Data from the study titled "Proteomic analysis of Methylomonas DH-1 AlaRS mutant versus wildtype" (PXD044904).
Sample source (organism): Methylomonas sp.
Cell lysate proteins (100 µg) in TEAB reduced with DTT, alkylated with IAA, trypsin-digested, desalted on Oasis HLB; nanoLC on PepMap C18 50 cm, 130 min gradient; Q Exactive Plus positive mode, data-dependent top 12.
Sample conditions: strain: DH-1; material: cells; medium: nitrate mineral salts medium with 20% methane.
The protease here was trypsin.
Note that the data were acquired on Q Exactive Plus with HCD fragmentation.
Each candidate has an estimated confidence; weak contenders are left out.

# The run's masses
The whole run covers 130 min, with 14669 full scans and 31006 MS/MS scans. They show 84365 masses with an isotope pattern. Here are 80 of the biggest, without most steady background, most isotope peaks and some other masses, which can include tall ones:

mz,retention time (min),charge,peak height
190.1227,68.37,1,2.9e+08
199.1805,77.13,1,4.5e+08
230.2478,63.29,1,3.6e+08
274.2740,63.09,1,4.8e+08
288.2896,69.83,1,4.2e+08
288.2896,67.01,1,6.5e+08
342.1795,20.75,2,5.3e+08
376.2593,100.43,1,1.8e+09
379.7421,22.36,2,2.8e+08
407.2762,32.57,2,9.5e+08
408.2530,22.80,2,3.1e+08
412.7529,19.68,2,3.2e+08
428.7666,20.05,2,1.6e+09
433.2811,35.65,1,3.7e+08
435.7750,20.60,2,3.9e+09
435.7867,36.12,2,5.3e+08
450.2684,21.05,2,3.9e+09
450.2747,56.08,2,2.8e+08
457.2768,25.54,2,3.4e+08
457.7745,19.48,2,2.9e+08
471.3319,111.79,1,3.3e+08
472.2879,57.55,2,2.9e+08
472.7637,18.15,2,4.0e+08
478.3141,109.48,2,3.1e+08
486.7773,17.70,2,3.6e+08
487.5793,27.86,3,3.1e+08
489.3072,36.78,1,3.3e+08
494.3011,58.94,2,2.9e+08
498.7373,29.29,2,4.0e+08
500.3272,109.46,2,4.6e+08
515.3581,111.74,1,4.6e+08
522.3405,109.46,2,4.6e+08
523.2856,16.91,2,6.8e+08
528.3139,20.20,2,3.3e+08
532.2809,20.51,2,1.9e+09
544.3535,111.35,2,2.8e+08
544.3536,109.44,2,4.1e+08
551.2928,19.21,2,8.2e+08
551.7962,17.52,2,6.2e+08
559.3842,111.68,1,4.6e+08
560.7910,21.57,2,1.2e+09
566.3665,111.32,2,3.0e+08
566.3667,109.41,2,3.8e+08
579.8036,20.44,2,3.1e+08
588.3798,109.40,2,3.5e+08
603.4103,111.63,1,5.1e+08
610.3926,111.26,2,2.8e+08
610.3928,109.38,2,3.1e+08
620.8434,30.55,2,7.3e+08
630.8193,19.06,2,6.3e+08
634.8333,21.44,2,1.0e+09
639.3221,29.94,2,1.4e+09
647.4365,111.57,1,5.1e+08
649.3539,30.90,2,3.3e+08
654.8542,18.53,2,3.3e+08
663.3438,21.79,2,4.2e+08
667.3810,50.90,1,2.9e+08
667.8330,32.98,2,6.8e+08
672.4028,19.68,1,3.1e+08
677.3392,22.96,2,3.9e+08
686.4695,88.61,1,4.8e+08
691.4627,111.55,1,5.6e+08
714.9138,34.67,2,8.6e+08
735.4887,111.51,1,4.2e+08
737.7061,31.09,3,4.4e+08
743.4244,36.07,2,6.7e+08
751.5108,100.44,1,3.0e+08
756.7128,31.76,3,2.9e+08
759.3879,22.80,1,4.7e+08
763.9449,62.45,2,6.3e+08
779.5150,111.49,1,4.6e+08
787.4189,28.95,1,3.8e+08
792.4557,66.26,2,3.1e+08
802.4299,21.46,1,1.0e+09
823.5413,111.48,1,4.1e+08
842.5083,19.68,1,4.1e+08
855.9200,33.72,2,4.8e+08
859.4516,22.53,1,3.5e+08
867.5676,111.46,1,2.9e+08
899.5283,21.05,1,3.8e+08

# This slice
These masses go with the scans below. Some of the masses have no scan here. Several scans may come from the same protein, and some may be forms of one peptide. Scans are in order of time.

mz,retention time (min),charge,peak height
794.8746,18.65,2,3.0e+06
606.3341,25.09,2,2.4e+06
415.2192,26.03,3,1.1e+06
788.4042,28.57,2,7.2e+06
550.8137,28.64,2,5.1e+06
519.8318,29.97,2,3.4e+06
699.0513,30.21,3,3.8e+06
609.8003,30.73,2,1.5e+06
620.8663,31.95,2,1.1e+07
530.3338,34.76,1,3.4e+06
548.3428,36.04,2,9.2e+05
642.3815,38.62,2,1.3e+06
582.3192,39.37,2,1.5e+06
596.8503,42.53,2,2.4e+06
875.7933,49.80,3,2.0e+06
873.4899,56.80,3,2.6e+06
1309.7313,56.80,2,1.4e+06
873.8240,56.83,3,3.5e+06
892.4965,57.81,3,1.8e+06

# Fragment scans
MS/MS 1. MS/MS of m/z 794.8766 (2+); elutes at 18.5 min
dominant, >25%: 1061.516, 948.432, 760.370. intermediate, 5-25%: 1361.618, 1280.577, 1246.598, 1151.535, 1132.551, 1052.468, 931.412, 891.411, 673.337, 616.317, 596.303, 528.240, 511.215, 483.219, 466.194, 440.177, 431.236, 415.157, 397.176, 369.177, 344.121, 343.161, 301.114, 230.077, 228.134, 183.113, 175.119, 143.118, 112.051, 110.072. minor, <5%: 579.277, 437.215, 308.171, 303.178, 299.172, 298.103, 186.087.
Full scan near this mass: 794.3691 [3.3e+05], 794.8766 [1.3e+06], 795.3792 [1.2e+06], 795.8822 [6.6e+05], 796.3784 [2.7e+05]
Labelled peaks: 175.12 (y1); 303.18 (y2); 431.24 (y3); 616.32 (y5); 673.34 (y6); 760.37 (y7); 891.41 (y8); 948.43 (y9); 1061.52 (y10); 1132.55 (y11); 1246.60 (y12); 1361.62 (y13); 228.13 (b2); 343.16 (b3); 528.24 (b5); 931.41 (y9-NH3); 440.18 (b4-NH3); 511.22 (b5-NH3); 186.09 (internal NA); 230.08 (internal ND); 299.17 (internal NAL); 301.11 (internal DNA); 344.12 (internal NDN); 415.16 (internal NDNA)
Top candidate: LNDNALGMSGGQQQR
How sure: 0.99
From: Phosphate ABC transporter ATP-binding protein (A1332_02750, A0A177MAW1, Methylomonas methanica)

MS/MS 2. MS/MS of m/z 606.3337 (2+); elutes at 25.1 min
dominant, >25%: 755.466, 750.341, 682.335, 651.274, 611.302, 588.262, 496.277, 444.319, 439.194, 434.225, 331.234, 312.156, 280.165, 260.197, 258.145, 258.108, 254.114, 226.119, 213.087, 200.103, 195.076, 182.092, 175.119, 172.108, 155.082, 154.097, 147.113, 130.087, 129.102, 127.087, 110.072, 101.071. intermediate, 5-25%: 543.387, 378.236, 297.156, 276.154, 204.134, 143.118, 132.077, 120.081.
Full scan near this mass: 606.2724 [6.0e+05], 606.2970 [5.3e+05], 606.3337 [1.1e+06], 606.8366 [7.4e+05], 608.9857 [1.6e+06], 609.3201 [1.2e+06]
Labelled peaks: 147.11 (y1); 260.20 (y2); 331.23 (y3); 444.32 (y4); 543.39 (y5); 755.47 (y7); 378.24 (y7++); 200.10 (b2); 129.10 (y1-H2O); 130.09 (y1-NH3); 182.09 (b2-H2O); 254.11 (b3-NH3); 439.19 (b5-H2O); 651.27 (b7-H2O); 750.34 (b8-H2O); 101.07 (a1); 172.11 (a2); 213.09 (internal DP); 258.11 (internal AAD); 312.16 (internal PDV); 496.28 (internal PDVLA)
Top candidate: QAAADPDVLAIK
How sure: 0.99
From: Polyphosphate kinase (ppk, A0AA91I696, Methylomonas koyamae)

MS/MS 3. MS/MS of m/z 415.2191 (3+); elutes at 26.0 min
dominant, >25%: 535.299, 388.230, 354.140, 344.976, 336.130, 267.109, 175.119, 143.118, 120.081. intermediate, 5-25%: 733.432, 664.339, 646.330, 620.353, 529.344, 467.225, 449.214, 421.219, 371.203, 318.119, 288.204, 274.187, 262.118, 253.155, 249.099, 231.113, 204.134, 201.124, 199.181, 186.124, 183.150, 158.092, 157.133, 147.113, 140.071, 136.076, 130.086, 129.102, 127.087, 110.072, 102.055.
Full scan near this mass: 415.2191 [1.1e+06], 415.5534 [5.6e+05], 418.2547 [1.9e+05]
Labelled peaks: 175.12 (y1); 274.19 (y2); 388.23 (y3); 535.30 (y4); 664.34 (y5); 267.11 (b2); 354.14 (b3); 467.23 (b4); 158.09 (y1-NH3); 371.20 (y3-NH3); 646.33 (y5-H2O); 249.10 (b2-H2O); 336.13 (b3-H2O); 449.21 (b4-H2O); 102.06 (a1); 201.12 (internal SL); 262.12 (internal FN); 110.07 (imm. H); 120.08 (imm. F)
Top candidate: EHSLLEFNVR
How sure: 0.99
From: Polyphosphate kinase (ppk, A0AA91I696, Methylomonas koyamae)

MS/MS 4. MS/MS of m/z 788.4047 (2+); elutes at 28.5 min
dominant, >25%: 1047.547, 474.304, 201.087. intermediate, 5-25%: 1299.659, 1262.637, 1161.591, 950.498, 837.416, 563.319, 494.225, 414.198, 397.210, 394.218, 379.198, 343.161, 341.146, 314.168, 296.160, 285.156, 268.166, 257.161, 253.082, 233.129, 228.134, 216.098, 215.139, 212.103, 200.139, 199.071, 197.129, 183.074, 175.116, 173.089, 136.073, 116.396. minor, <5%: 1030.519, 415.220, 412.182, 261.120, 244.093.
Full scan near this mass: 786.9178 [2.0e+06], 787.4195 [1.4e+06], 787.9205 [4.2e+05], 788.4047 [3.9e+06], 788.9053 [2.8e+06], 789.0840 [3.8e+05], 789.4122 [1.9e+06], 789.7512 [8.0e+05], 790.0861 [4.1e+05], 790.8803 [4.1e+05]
Labelled peaks: 175.12 (y1); 474.30 (y4); 394.22 (y7++); 950.50 (y8); 1047.55 (y9); 1161.59 (y10); 1262.64 (y11); 201.09 (b2); 314.17 (b3); 415.22 (b4); 1030.52 (y9-NH3); 183.07 (b2-H2O); 296.16 (b3-H2O); 397.21 (b4-H2O); 173.09 (a2); 197.13 (internal LT-H2O); 212.10 (internal NP); 215.14 (internal LT); 216.10 (internal TN); 136.07 (imm. Y)
Top candidate: EALTNPYPTDSVLR
How sure: 0.99
From: Uncharacterized protein (A1507_09015, A0A177NKT2, Methylomonas koyamae)

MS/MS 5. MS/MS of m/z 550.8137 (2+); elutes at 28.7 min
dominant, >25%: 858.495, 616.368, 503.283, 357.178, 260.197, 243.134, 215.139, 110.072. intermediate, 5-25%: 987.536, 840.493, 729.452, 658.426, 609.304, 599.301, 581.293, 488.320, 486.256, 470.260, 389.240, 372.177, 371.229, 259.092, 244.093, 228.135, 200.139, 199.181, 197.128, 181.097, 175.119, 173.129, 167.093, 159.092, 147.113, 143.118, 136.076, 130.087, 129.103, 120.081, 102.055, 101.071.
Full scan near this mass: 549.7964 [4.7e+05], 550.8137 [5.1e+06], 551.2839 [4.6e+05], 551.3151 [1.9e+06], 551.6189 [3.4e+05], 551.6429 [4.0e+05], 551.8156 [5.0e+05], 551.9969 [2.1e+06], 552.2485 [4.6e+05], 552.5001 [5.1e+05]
Labelled peaks: 147.11 (y1); 260.20 (y2); 389.24 (y3); 503.28 (y4); 616.37 (y5); 729.45 (y6); 858.50 (y7); 987.54 (y8); 243.13 (b2); 372.18 (b3); 129.10 (y1-H2O); 130.09 (y1-NH3); 371.23 (y3-H2O); 486.26 (y4-NH3); 215.14 (a2); 200.14 (internal IN-CO); 228.14 (internal IN); 244.09 (internal NE); 259.09 (internal EE); 357.18 (internal INE); 470.26 (internal ELIN); 102.06 (imm. E)
Top candidate: IEELINELK
How sure: 0.99
From: Phosphate ABC transporter ATP-binding protein (A1332_02750, A0A177MAW1, Methylomonas methanica)

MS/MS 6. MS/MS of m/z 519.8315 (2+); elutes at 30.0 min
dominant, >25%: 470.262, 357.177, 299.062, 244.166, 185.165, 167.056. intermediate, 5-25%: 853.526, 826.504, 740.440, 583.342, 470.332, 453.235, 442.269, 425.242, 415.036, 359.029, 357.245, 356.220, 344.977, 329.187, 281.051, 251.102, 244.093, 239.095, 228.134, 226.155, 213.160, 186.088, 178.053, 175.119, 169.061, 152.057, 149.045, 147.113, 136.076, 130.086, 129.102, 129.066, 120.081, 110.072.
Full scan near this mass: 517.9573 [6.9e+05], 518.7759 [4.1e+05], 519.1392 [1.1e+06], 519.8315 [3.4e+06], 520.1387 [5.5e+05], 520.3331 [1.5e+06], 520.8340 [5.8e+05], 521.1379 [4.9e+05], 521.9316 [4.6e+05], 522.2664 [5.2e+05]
Labelled peaks: 147.11 (y1); 244.17 (y2); 357.25 (y3); 470.33 (y4); 826.50 (y7); 213.16 (b2); 129.10 (y1-H2O); 130.09 (y1-NH3); 226.16 (y2-H2O); 185.17 (a2); 356.22 (internal EIL); 357.18 (internal LNE); 470.26 (internal LNEI)
Top candidate: VLNEILIPK
How sure: 0.99
From: Polyphosphate kinase (ppk, A0AA91I696, Methylomonas koyamae)

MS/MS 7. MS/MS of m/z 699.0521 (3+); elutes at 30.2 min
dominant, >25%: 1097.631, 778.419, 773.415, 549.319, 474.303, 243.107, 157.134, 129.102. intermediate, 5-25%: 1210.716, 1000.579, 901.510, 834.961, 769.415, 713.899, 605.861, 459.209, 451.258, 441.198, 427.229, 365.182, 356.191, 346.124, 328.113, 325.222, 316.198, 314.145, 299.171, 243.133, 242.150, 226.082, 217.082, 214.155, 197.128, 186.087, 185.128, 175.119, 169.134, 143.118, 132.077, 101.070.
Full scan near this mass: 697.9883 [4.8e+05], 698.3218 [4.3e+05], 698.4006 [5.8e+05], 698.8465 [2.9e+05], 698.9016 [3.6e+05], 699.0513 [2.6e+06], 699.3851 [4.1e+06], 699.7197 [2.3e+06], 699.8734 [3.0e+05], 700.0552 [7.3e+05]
Labelled peaks: 175.12 (y1); 474.30 (y4); 773.42 (y7); 901.51 (y8); 451.26 (y8++); 1000.58 (y9); 1097.63 (y10); 549.32 (y10++); 1210.72 (y11); 605.86 (y11++); 713.90 (y13++); 778.42 (y14++); 834.96 (y15++); 185.13 (b2); 299.17 (b3); 427.23 (b4); 769.42 (y14-H2O++); 157.13 (a2); 169.13 (internal PV-CO); 186.09 (internal AN); 197.13 (internal PV); 214.16 (internal QI-CO); 217.08 (internal ES); 242.15 (internal QI); 243.11 (internal NQ); 243.13 (internal IE); 314.15 (internal ANQ); 325.22 (internal PVK); 328.11 (internal ESE-H2O); 346.12 (internal ESE); 356.19 (internal NQI); 459.21 (internal IESE); 101.07 (imm. Q)
Top candidate: LANQIESELPVKPSDSVLR
How sure: 0.99
From: Uncharacterized protein (A1507_09015, A0A177NKT2, Methylomonas koyamae)

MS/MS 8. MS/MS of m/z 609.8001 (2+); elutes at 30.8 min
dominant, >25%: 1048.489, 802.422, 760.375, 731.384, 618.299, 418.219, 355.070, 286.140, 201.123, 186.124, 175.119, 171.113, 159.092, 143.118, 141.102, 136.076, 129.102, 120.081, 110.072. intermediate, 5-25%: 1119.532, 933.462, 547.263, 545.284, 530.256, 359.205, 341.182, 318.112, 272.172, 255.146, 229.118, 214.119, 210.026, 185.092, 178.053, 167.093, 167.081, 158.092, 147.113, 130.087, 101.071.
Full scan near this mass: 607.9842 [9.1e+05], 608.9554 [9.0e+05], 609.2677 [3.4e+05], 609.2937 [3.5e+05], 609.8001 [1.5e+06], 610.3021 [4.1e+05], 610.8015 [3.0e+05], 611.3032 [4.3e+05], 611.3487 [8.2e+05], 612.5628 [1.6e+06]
Labelled peaks: 175.12 (y1); 418.22 (y3); 547.26 (y4); 618.30 (y5); 731.38 (y6); 802.42 (y7); 933.46 (y8); 1048.49 (y9); 1119.53 (y10); 171.11 (b2); 286.14 (b3); 158.09 (y1-NH3); 143.12 (a2); 318.11 (internal ADM); 159.09 (imm. W)
Top candidate: VADMALAEWGR
How sure: 0.99
From: Adenosylhomocysteinase (ahcY, A0AA91DFJ1, Methylomonas koyamae)

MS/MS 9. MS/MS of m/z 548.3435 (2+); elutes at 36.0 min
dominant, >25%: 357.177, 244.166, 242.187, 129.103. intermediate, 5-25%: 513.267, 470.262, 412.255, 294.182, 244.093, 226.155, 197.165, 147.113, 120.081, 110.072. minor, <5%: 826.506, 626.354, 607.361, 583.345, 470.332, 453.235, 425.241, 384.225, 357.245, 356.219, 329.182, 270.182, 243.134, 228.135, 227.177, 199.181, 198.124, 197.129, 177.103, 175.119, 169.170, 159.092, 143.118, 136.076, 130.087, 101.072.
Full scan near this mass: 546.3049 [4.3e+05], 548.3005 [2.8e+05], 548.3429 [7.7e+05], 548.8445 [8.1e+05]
Relative to scan 6, this peptide measures about 57.02 Da heavier. Shared peaks include scan 6's y1, y2, y4 and y7. Shifted by that mass: that scan's b2 to 270.18.
Labelled peaks: 147.11 (y1); 244.17 (y2); 470.33 (y4); 826.51 (y7); 270.18 (b2); 384.23 (b3); 513.27 (b4); 626.35 (b5); 130.09 (y1-NH3); 226.16 (y2-H2O); 129.10 (a1); 242.19 (a2); 199.18 (internal IL-CO); 227.18 (internal IL); 228.14 (internal LN); 243.13 (internal EI); 244.09 (internal NE); 356.22 (internal EIL); 357.18 (internal LNE); 470.26 (internal LNEI)
Top candidate: [+57.0215]-VLNEILIPK
How sure: 0.75
Not ruled out: other (prob. 0.25)
From: Polyphosphate kinase (ppk, A0AA91I696, Methylomonas koyamae), if the peptide is right

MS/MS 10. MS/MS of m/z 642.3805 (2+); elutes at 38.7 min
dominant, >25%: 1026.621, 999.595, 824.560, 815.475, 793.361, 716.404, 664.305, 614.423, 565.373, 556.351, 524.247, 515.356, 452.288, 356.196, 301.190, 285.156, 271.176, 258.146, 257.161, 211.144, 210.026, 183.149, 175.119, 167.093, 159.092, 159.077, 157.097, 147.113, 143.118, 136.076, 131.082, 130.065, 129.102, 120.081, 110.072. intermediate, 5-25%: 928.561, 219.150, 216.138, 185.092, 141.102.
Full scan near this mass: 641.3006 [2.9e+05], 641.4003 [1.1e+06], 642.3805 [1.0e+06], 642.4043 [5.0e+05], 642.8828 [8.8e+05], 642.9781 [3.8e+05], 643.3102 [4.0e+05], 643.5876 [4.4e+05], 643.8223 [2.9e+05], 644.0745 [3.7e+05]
Labelled peaks: 147.11 (y1); 515.36 (y5); 614.42 (y6); 824.56 (y8); 1026.62 (y10); 159.08 (b2); 258.15 (b3); 129.10 (y1-H2O); 131.08 (a2); 452.29 (internal PIVAA); 565.37 (internal PIVAAL)
Top candidate: TGVDSPIVAALIK
How sure: 0.99
From: Polyphosphate kinase (ppk, A0AA91I696, Methylomonas koyamae)

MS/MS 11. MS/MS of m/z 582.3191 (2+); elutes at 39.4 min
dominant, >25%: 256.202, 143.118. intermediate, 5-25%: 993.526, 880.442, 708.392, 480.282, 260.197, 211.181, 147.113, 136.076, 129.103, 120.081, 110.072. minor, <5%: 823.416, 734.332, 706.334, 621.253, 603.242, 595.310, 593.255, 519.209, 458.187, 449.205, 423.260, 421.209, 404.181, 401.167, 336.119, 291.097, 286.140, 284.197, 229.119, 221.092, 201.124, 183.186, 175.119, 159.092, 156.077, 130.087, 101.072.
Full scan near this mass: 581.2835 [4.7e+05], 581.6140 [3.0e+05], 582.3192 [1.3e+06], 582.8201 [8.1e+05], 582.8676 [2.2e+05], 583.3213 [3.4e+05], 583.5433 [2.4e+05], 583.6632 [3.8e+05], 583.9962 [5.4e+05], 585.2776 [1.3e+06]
Labelled peaks: 147.11 (y1); 260.20 (y2); 423.26 (y3); 480.28 (y4); 595.31 (y5); 708.39 (y6); 823.42 (y7); 880.44 (y8); 993.53 (y9); 284.20 (b2); 129.10 (y1-H2O); 130.09 (y1-NH3); 143.12 (a1); 256.20 (a2); 201.12 (internal DL-CO); 221.09 (internal GY); 229.12 (internal DL); 286.14 (internal LGD); 336.12 (internal DGY); 401.17 (internal GDLD); 449.21 (internal LDGY); 136.08 (imm. Y)
Top candidate: [+57.0215]-ILGDLDGYLK
How sure: 0.90
From: Polyphosphate kinase (ppk, A0AA91I696, Methylomonas koyamae)

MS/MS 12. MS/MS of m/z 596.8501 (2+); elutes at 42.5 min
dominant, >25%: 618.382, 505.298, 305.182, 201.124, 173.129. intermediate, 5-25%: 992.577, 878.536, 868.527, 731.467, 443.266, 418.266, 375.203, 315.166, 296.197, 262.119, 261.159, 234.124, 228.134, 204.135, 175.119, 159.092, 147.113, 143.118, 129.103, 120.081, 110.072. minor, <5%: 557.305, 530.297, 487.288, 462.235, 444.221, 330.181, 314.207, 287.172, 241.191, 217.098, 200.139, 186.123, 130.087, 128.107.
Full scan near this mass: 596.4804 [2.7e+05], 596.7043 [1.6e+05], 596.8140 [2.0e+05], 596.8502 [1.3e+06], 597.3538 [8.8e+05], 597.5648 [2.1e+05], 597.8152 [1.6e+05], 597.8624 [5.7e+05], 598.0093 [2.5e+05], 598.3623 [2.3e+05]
Labelled peaks: 147.11 (y1); 204.14 (y2); 305.18 (y3); 418.27 (y4); 505.30 (y5); 618.38 (y6); 731.47 (y7); 878.54 (y8); 992.58 (y9); 201.12 (b2); 315.17 (b3); 462.24 (b4); 129.10 (y1-H2O); 130.09 (y1-NH3); 186.12 (y2-H2O); 487.29 (y5-H2O); 444.22 (b4-H2O); 557.31 (b5-H2O); 173.13 (a2); 287.17 (a3); 200.14 (internal LN-CO); 228.13 (internal LN); 234.12 (internal NF-CO); 261.16 (internal FL); 262.12 (internal NF); 296.20 (internal LIS-H2O); 314.21 (internal LIS); 375.20 (internal LNF); 120.08 (imm. F)
Top candidate: SLNFLISLTGK
How sure: 0.65
Not ruled out: SLNFIISLTGK (prob. 0.35)
From: Polyphosphate kinase (ppk, A0AA91I696, Methylomonas koyamae)

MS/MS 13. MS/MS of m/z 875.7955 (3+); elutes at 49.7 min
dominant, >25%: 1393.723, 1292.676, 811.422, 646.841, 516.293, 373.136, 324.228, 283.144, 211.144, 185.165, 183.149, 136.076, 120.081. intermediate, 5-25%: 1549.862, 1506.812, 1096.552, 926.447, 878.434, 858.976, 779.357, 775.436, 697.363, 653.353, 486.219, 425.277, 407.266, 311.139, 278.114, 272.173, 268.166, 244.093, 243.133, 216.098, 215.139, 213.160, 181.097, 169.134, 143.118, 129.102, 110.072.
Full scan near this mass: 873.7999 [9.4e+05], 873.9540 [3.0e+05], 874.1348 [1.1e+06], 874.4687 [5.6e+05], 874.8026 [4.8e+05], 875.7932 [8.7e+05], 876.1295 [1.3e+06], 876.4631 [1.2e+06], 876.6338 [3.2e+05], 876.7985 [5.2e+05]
Labelled peaks: 272.17 (y2); 516.29 (y4); 653.35 (y5); 811.42 (y7); 926.45 (y8); 1096.55 (y10); 1292.68 (y12); 646.84 (y12++); 1393.72 (y13); 697.36 (y13++); 1506.81 (y14); 858.98 (y16++); 311.14 (b2); 283.14 (a2); 183.15 (internal LP-CO); 211.14 (internal LP); 215.14 (internal LT); 216.10 (internal NE-CO); 243.13 (internal EL); 244.09 (internal NE); 324.23 (internal LLP); 373.14 (internal NEE); 425.28 (internal PILT); 486.22 (internal NEEL); 110.07 (imm. H); 120.08 (imm. F); 136.08 (imm. Y)
Top candidate: YFNEELLPILTPVGLDSAHPFPR
How sure: 0.99
From: Polyphosphate kinase (ppk, A0AA91I696, Methylomonas koyamae)

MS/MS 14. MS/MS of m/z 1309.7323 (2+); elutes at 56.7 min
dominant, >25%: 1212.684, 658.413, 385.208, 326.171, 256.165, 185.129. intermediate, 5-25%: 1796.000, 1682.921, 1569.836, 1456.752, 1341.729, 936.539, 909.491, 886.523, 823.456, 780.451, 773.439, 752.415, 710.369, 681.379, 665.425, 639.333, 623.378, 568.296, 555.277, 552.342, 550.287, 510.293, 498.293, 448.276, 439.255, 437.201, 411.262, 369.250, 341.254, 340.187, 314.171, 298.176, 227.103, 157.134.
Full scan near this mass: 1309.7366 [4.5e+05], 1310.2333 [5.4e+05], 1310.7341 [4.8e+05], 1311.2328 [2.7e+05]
Labelled peaks: 448.28 (y4); 658.41 (y6); 773.44 (y7); 886.52 (y8); 1212.68 (y12); 1341.73 (y13); 1456.75 (y14); 1569.84 (y15); 1682.92 (y16); 1796.00 (y17); 185.13 (b2); 256.17 (b3); 369.25 (b4); 498.29 (b5); 823.46 (b8); 936.54 (b9); 157.13 (a2); 341.25 (a4); 227.10 (internal EP); 298.18 (internal PIS); 314.17 (internal AIE); 326.17 (internal PEV); 340.19 (internal IEP); 439.26 (internal PEVI); 552.34 (internal PEVIL); 555.28 (internal PASALD); 665.43 (internal PEVILL)
Top candidate: AIAIEPEVILLDEPASALDPISTLK
How sure: 0.99
From: Phosphate ABC transporter ATP-binding protein (A1332_02750, A0A177MAW1, Methylomonas methanica)

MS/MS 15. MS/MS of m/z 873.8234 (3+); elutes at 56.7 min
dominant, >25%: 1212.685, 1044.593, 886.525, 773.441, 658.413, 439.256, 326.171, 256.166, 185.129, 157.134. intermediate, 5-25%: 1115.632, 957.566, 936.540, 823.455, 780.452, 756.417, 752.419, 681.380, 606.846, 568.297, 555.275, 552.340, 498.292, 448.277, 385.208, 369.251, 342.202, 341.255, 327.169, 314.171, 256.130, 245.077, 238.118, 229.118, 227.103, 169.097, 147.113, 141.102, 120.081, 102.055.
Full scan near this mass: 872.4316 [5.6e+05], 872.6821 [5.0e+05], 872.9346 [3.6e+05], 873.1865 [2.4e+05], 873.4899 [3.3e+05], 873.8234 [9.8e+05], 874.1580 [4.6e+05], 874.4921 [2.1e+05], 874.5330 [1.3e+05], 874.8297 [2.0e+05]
Labelled peaks: 147.11 (y1); 448.28 (y4); 658.41 (y6); 773.44 (y7); 886.53 (y8); 957.57 (y9); 1044.59 (y10); 1115.63 (y11); 1212.69 (y12); 606.85 (y12++); 185.13 (b2); 256.17 (b3); 369.25 (b4); 498.29 (b5); 823.46 (b8); 936.54 (b9); 756.42 (y7-NH3); 157.13 (a2); 341.26 (a4); 141.10 (internal PA-CO); 169.10 (internal PA); 227.10 (internal EP); 229.12 (internal EV); 238.12 (internal PAS-H2O); 245.08 (internal DE); 256.13 (internal PAS); 314.17 (internal AIE); 326.17 (internal PEV); 327.17 (internal PASA); 342.20 (internal EVI); 439.26 (internal PEVI); 552.34 (internal PEVIL); 555.28 (internal PASALD); 102.06 (imm. E)
Top candidate: AIAIEPEVILLDEPASALDPISTLK selected as M+1
How sure: 0.99
From: Phosphate ABC transporter ATP-binding protein (A1332_02750, A0A177MAW1, Methylomonas methanica)

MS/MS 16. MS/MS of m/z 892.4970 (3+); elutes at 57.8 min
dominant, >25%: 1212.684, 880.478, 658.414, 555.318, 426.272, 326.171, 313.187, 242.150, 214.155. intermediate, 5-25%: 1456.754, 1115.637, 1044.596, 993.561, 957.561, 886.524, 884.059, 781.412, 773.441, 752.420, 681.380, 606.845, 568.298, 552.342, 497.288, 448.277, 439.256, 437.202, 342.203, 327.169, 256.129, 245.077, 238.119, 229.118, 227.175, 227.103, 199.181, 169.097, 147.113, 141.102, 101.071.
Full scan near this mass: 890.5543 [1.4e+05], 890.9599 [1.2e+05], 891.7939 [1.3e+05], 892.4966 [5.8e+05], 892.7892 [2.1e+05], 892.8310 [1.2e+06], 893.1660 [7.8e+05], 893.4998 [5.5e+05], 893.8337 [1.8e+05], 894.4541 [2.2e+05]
Against scan 14, this peptide measures about 57.02 Da heavier. The peaks in common include that scan's y4, y6, y7, y8, y12 and y14. Shifted by that mass: scan 14's b2 to 242.15, b3 to 313.19, b4 to 426.27, b5 to 555.32, b8 to 880.48.
Labelled peaks: 147.11 (y1); 448.28 (y4); 658.41 (y6); 773.44 (y7); 886.52 (y8); 957.56 (y9); 1044.60 (y10); 1115.64 (y11); 1212.68 (y12); 606.85 (y12++); 1456.75 (y14); 242.15 (b2); 313.19 (b3); 426.27 (b4); 555.32 (b5); 781.41 (b7); 880.48 (b8); 993.56 (b9); 101.07 (a1); 214.16 (a2); 141.10 (internal PA-CO); 169.10 (internal PA); 199.18 (internal IL-CO); 227.10 (internal EP); 227.18 (internal IL); 229.12 (internal EV); 238.12 (internal PAS-H2O); 245.08 (internal DE); 256.13 (internal PAS); 326.17 (internal PEV); 342.20 (internal EVI); 439.26 (internal PEVI); 552.34 (internal PEVIL)
Top candidate: [+57.0215]-AIAIEPEVILLDEPASALDPISTLK
How sure: 0.75
Not ruled out: other (prob. 0.25)
From: Phosphate ABC transporter ATP-binding protein (A1332_02750, A0A177MAW1, Methylomonas methanica), if the peptide is right

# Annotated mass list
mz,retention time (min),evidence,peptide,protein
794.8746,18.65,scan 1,LNDNALGMSGGQQQR,Phosphate ABC transporter ATP-binding protein (A0A177MAW1)
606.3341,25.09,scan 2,QAAADPDVLAIK,ppk
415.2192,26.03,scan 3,EHSLLEFNVR,ppk
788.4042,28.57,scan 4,EALTNPYPTDSVLR,Uncharacterized protein (A0A177NKT2)
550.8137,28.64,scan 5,IEELINELK,Phosphate ABC transporter ATP-binding protein (A0A177MAW1)
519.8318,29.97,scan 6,VLNEILIPK,ppk
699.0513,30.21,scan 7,LANQIESELPVKPSDSVLR,Uncharacterized protein (A0A177NKT2)
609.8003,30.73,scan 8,VADMALAEWGR,ahcY
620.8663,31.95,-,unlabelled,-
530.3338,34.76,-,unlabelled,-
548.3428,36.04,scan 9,[+57.0215]-VLNEILIPK (uncertain),"ppk, if the peptide is right"
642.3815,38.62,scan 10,TGVDSPIVAALIK,ppk
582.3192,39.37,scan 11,[+57.0215]-ILGDLDGYLK,ppk
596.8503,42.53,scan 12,SLNFLISLTGK (I or L uncertain),ppk
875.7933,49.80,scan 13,YFNEELLPILTPVGLDSAHPFPR,ppk
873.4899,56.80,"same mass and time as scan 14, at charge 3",AIAIEPEVILLDEPASALDPISTLK,Phosphate ABC transporter ATP-binding protein (A0A177MAW1)
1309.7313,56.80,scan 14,AIAIEPEVILLDEPASALDPISTLK,Phosphate ABC transporter ATP-binding protein (A0A177MAW1)
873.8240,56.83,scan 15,AIAIEPEVILLDEPASALDPISTLK selected as M+1,Phosphate ABC transporter ATP-binding protein (A0A177MAW1)
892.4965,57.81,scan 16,[+57.0215]-AIAIEPEVILLDEPASALDPISTLK (uncertain),"Phosphate ABC transporter ATP-binding protein (A0A177MAW1), if the peptide is right"

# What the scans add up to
- Scans 1, 5, 14 and 15: 3 peptides of Phosphate ABC transporter ATP-binding protein (A1332_02750, A0A177MAW1, Methylomonas methanica). These scans cover residues 167-181 and 187-220 of its 277 residues. Scan 16 may belong here too.
- Scans 2, 3, 6, 10, 11, 12 and 13: 7 peptides of Polyphosphate kinase (ppk, A0AA91I696, Methylomonas koyamae). These scans cover residues 16-25, 101-109, 134-156, 161-171, 365-376, 382-394 and 643-652 of its 689 residues. Scan 9 may belong here too.
- Scans 4 and 7: 2 peptides of Uncharacterized protein (A1507_09015, A0A177NKT2, Methylomonas koyamae). These scans cover residues 110-123 and 179-197 of its 218 residues.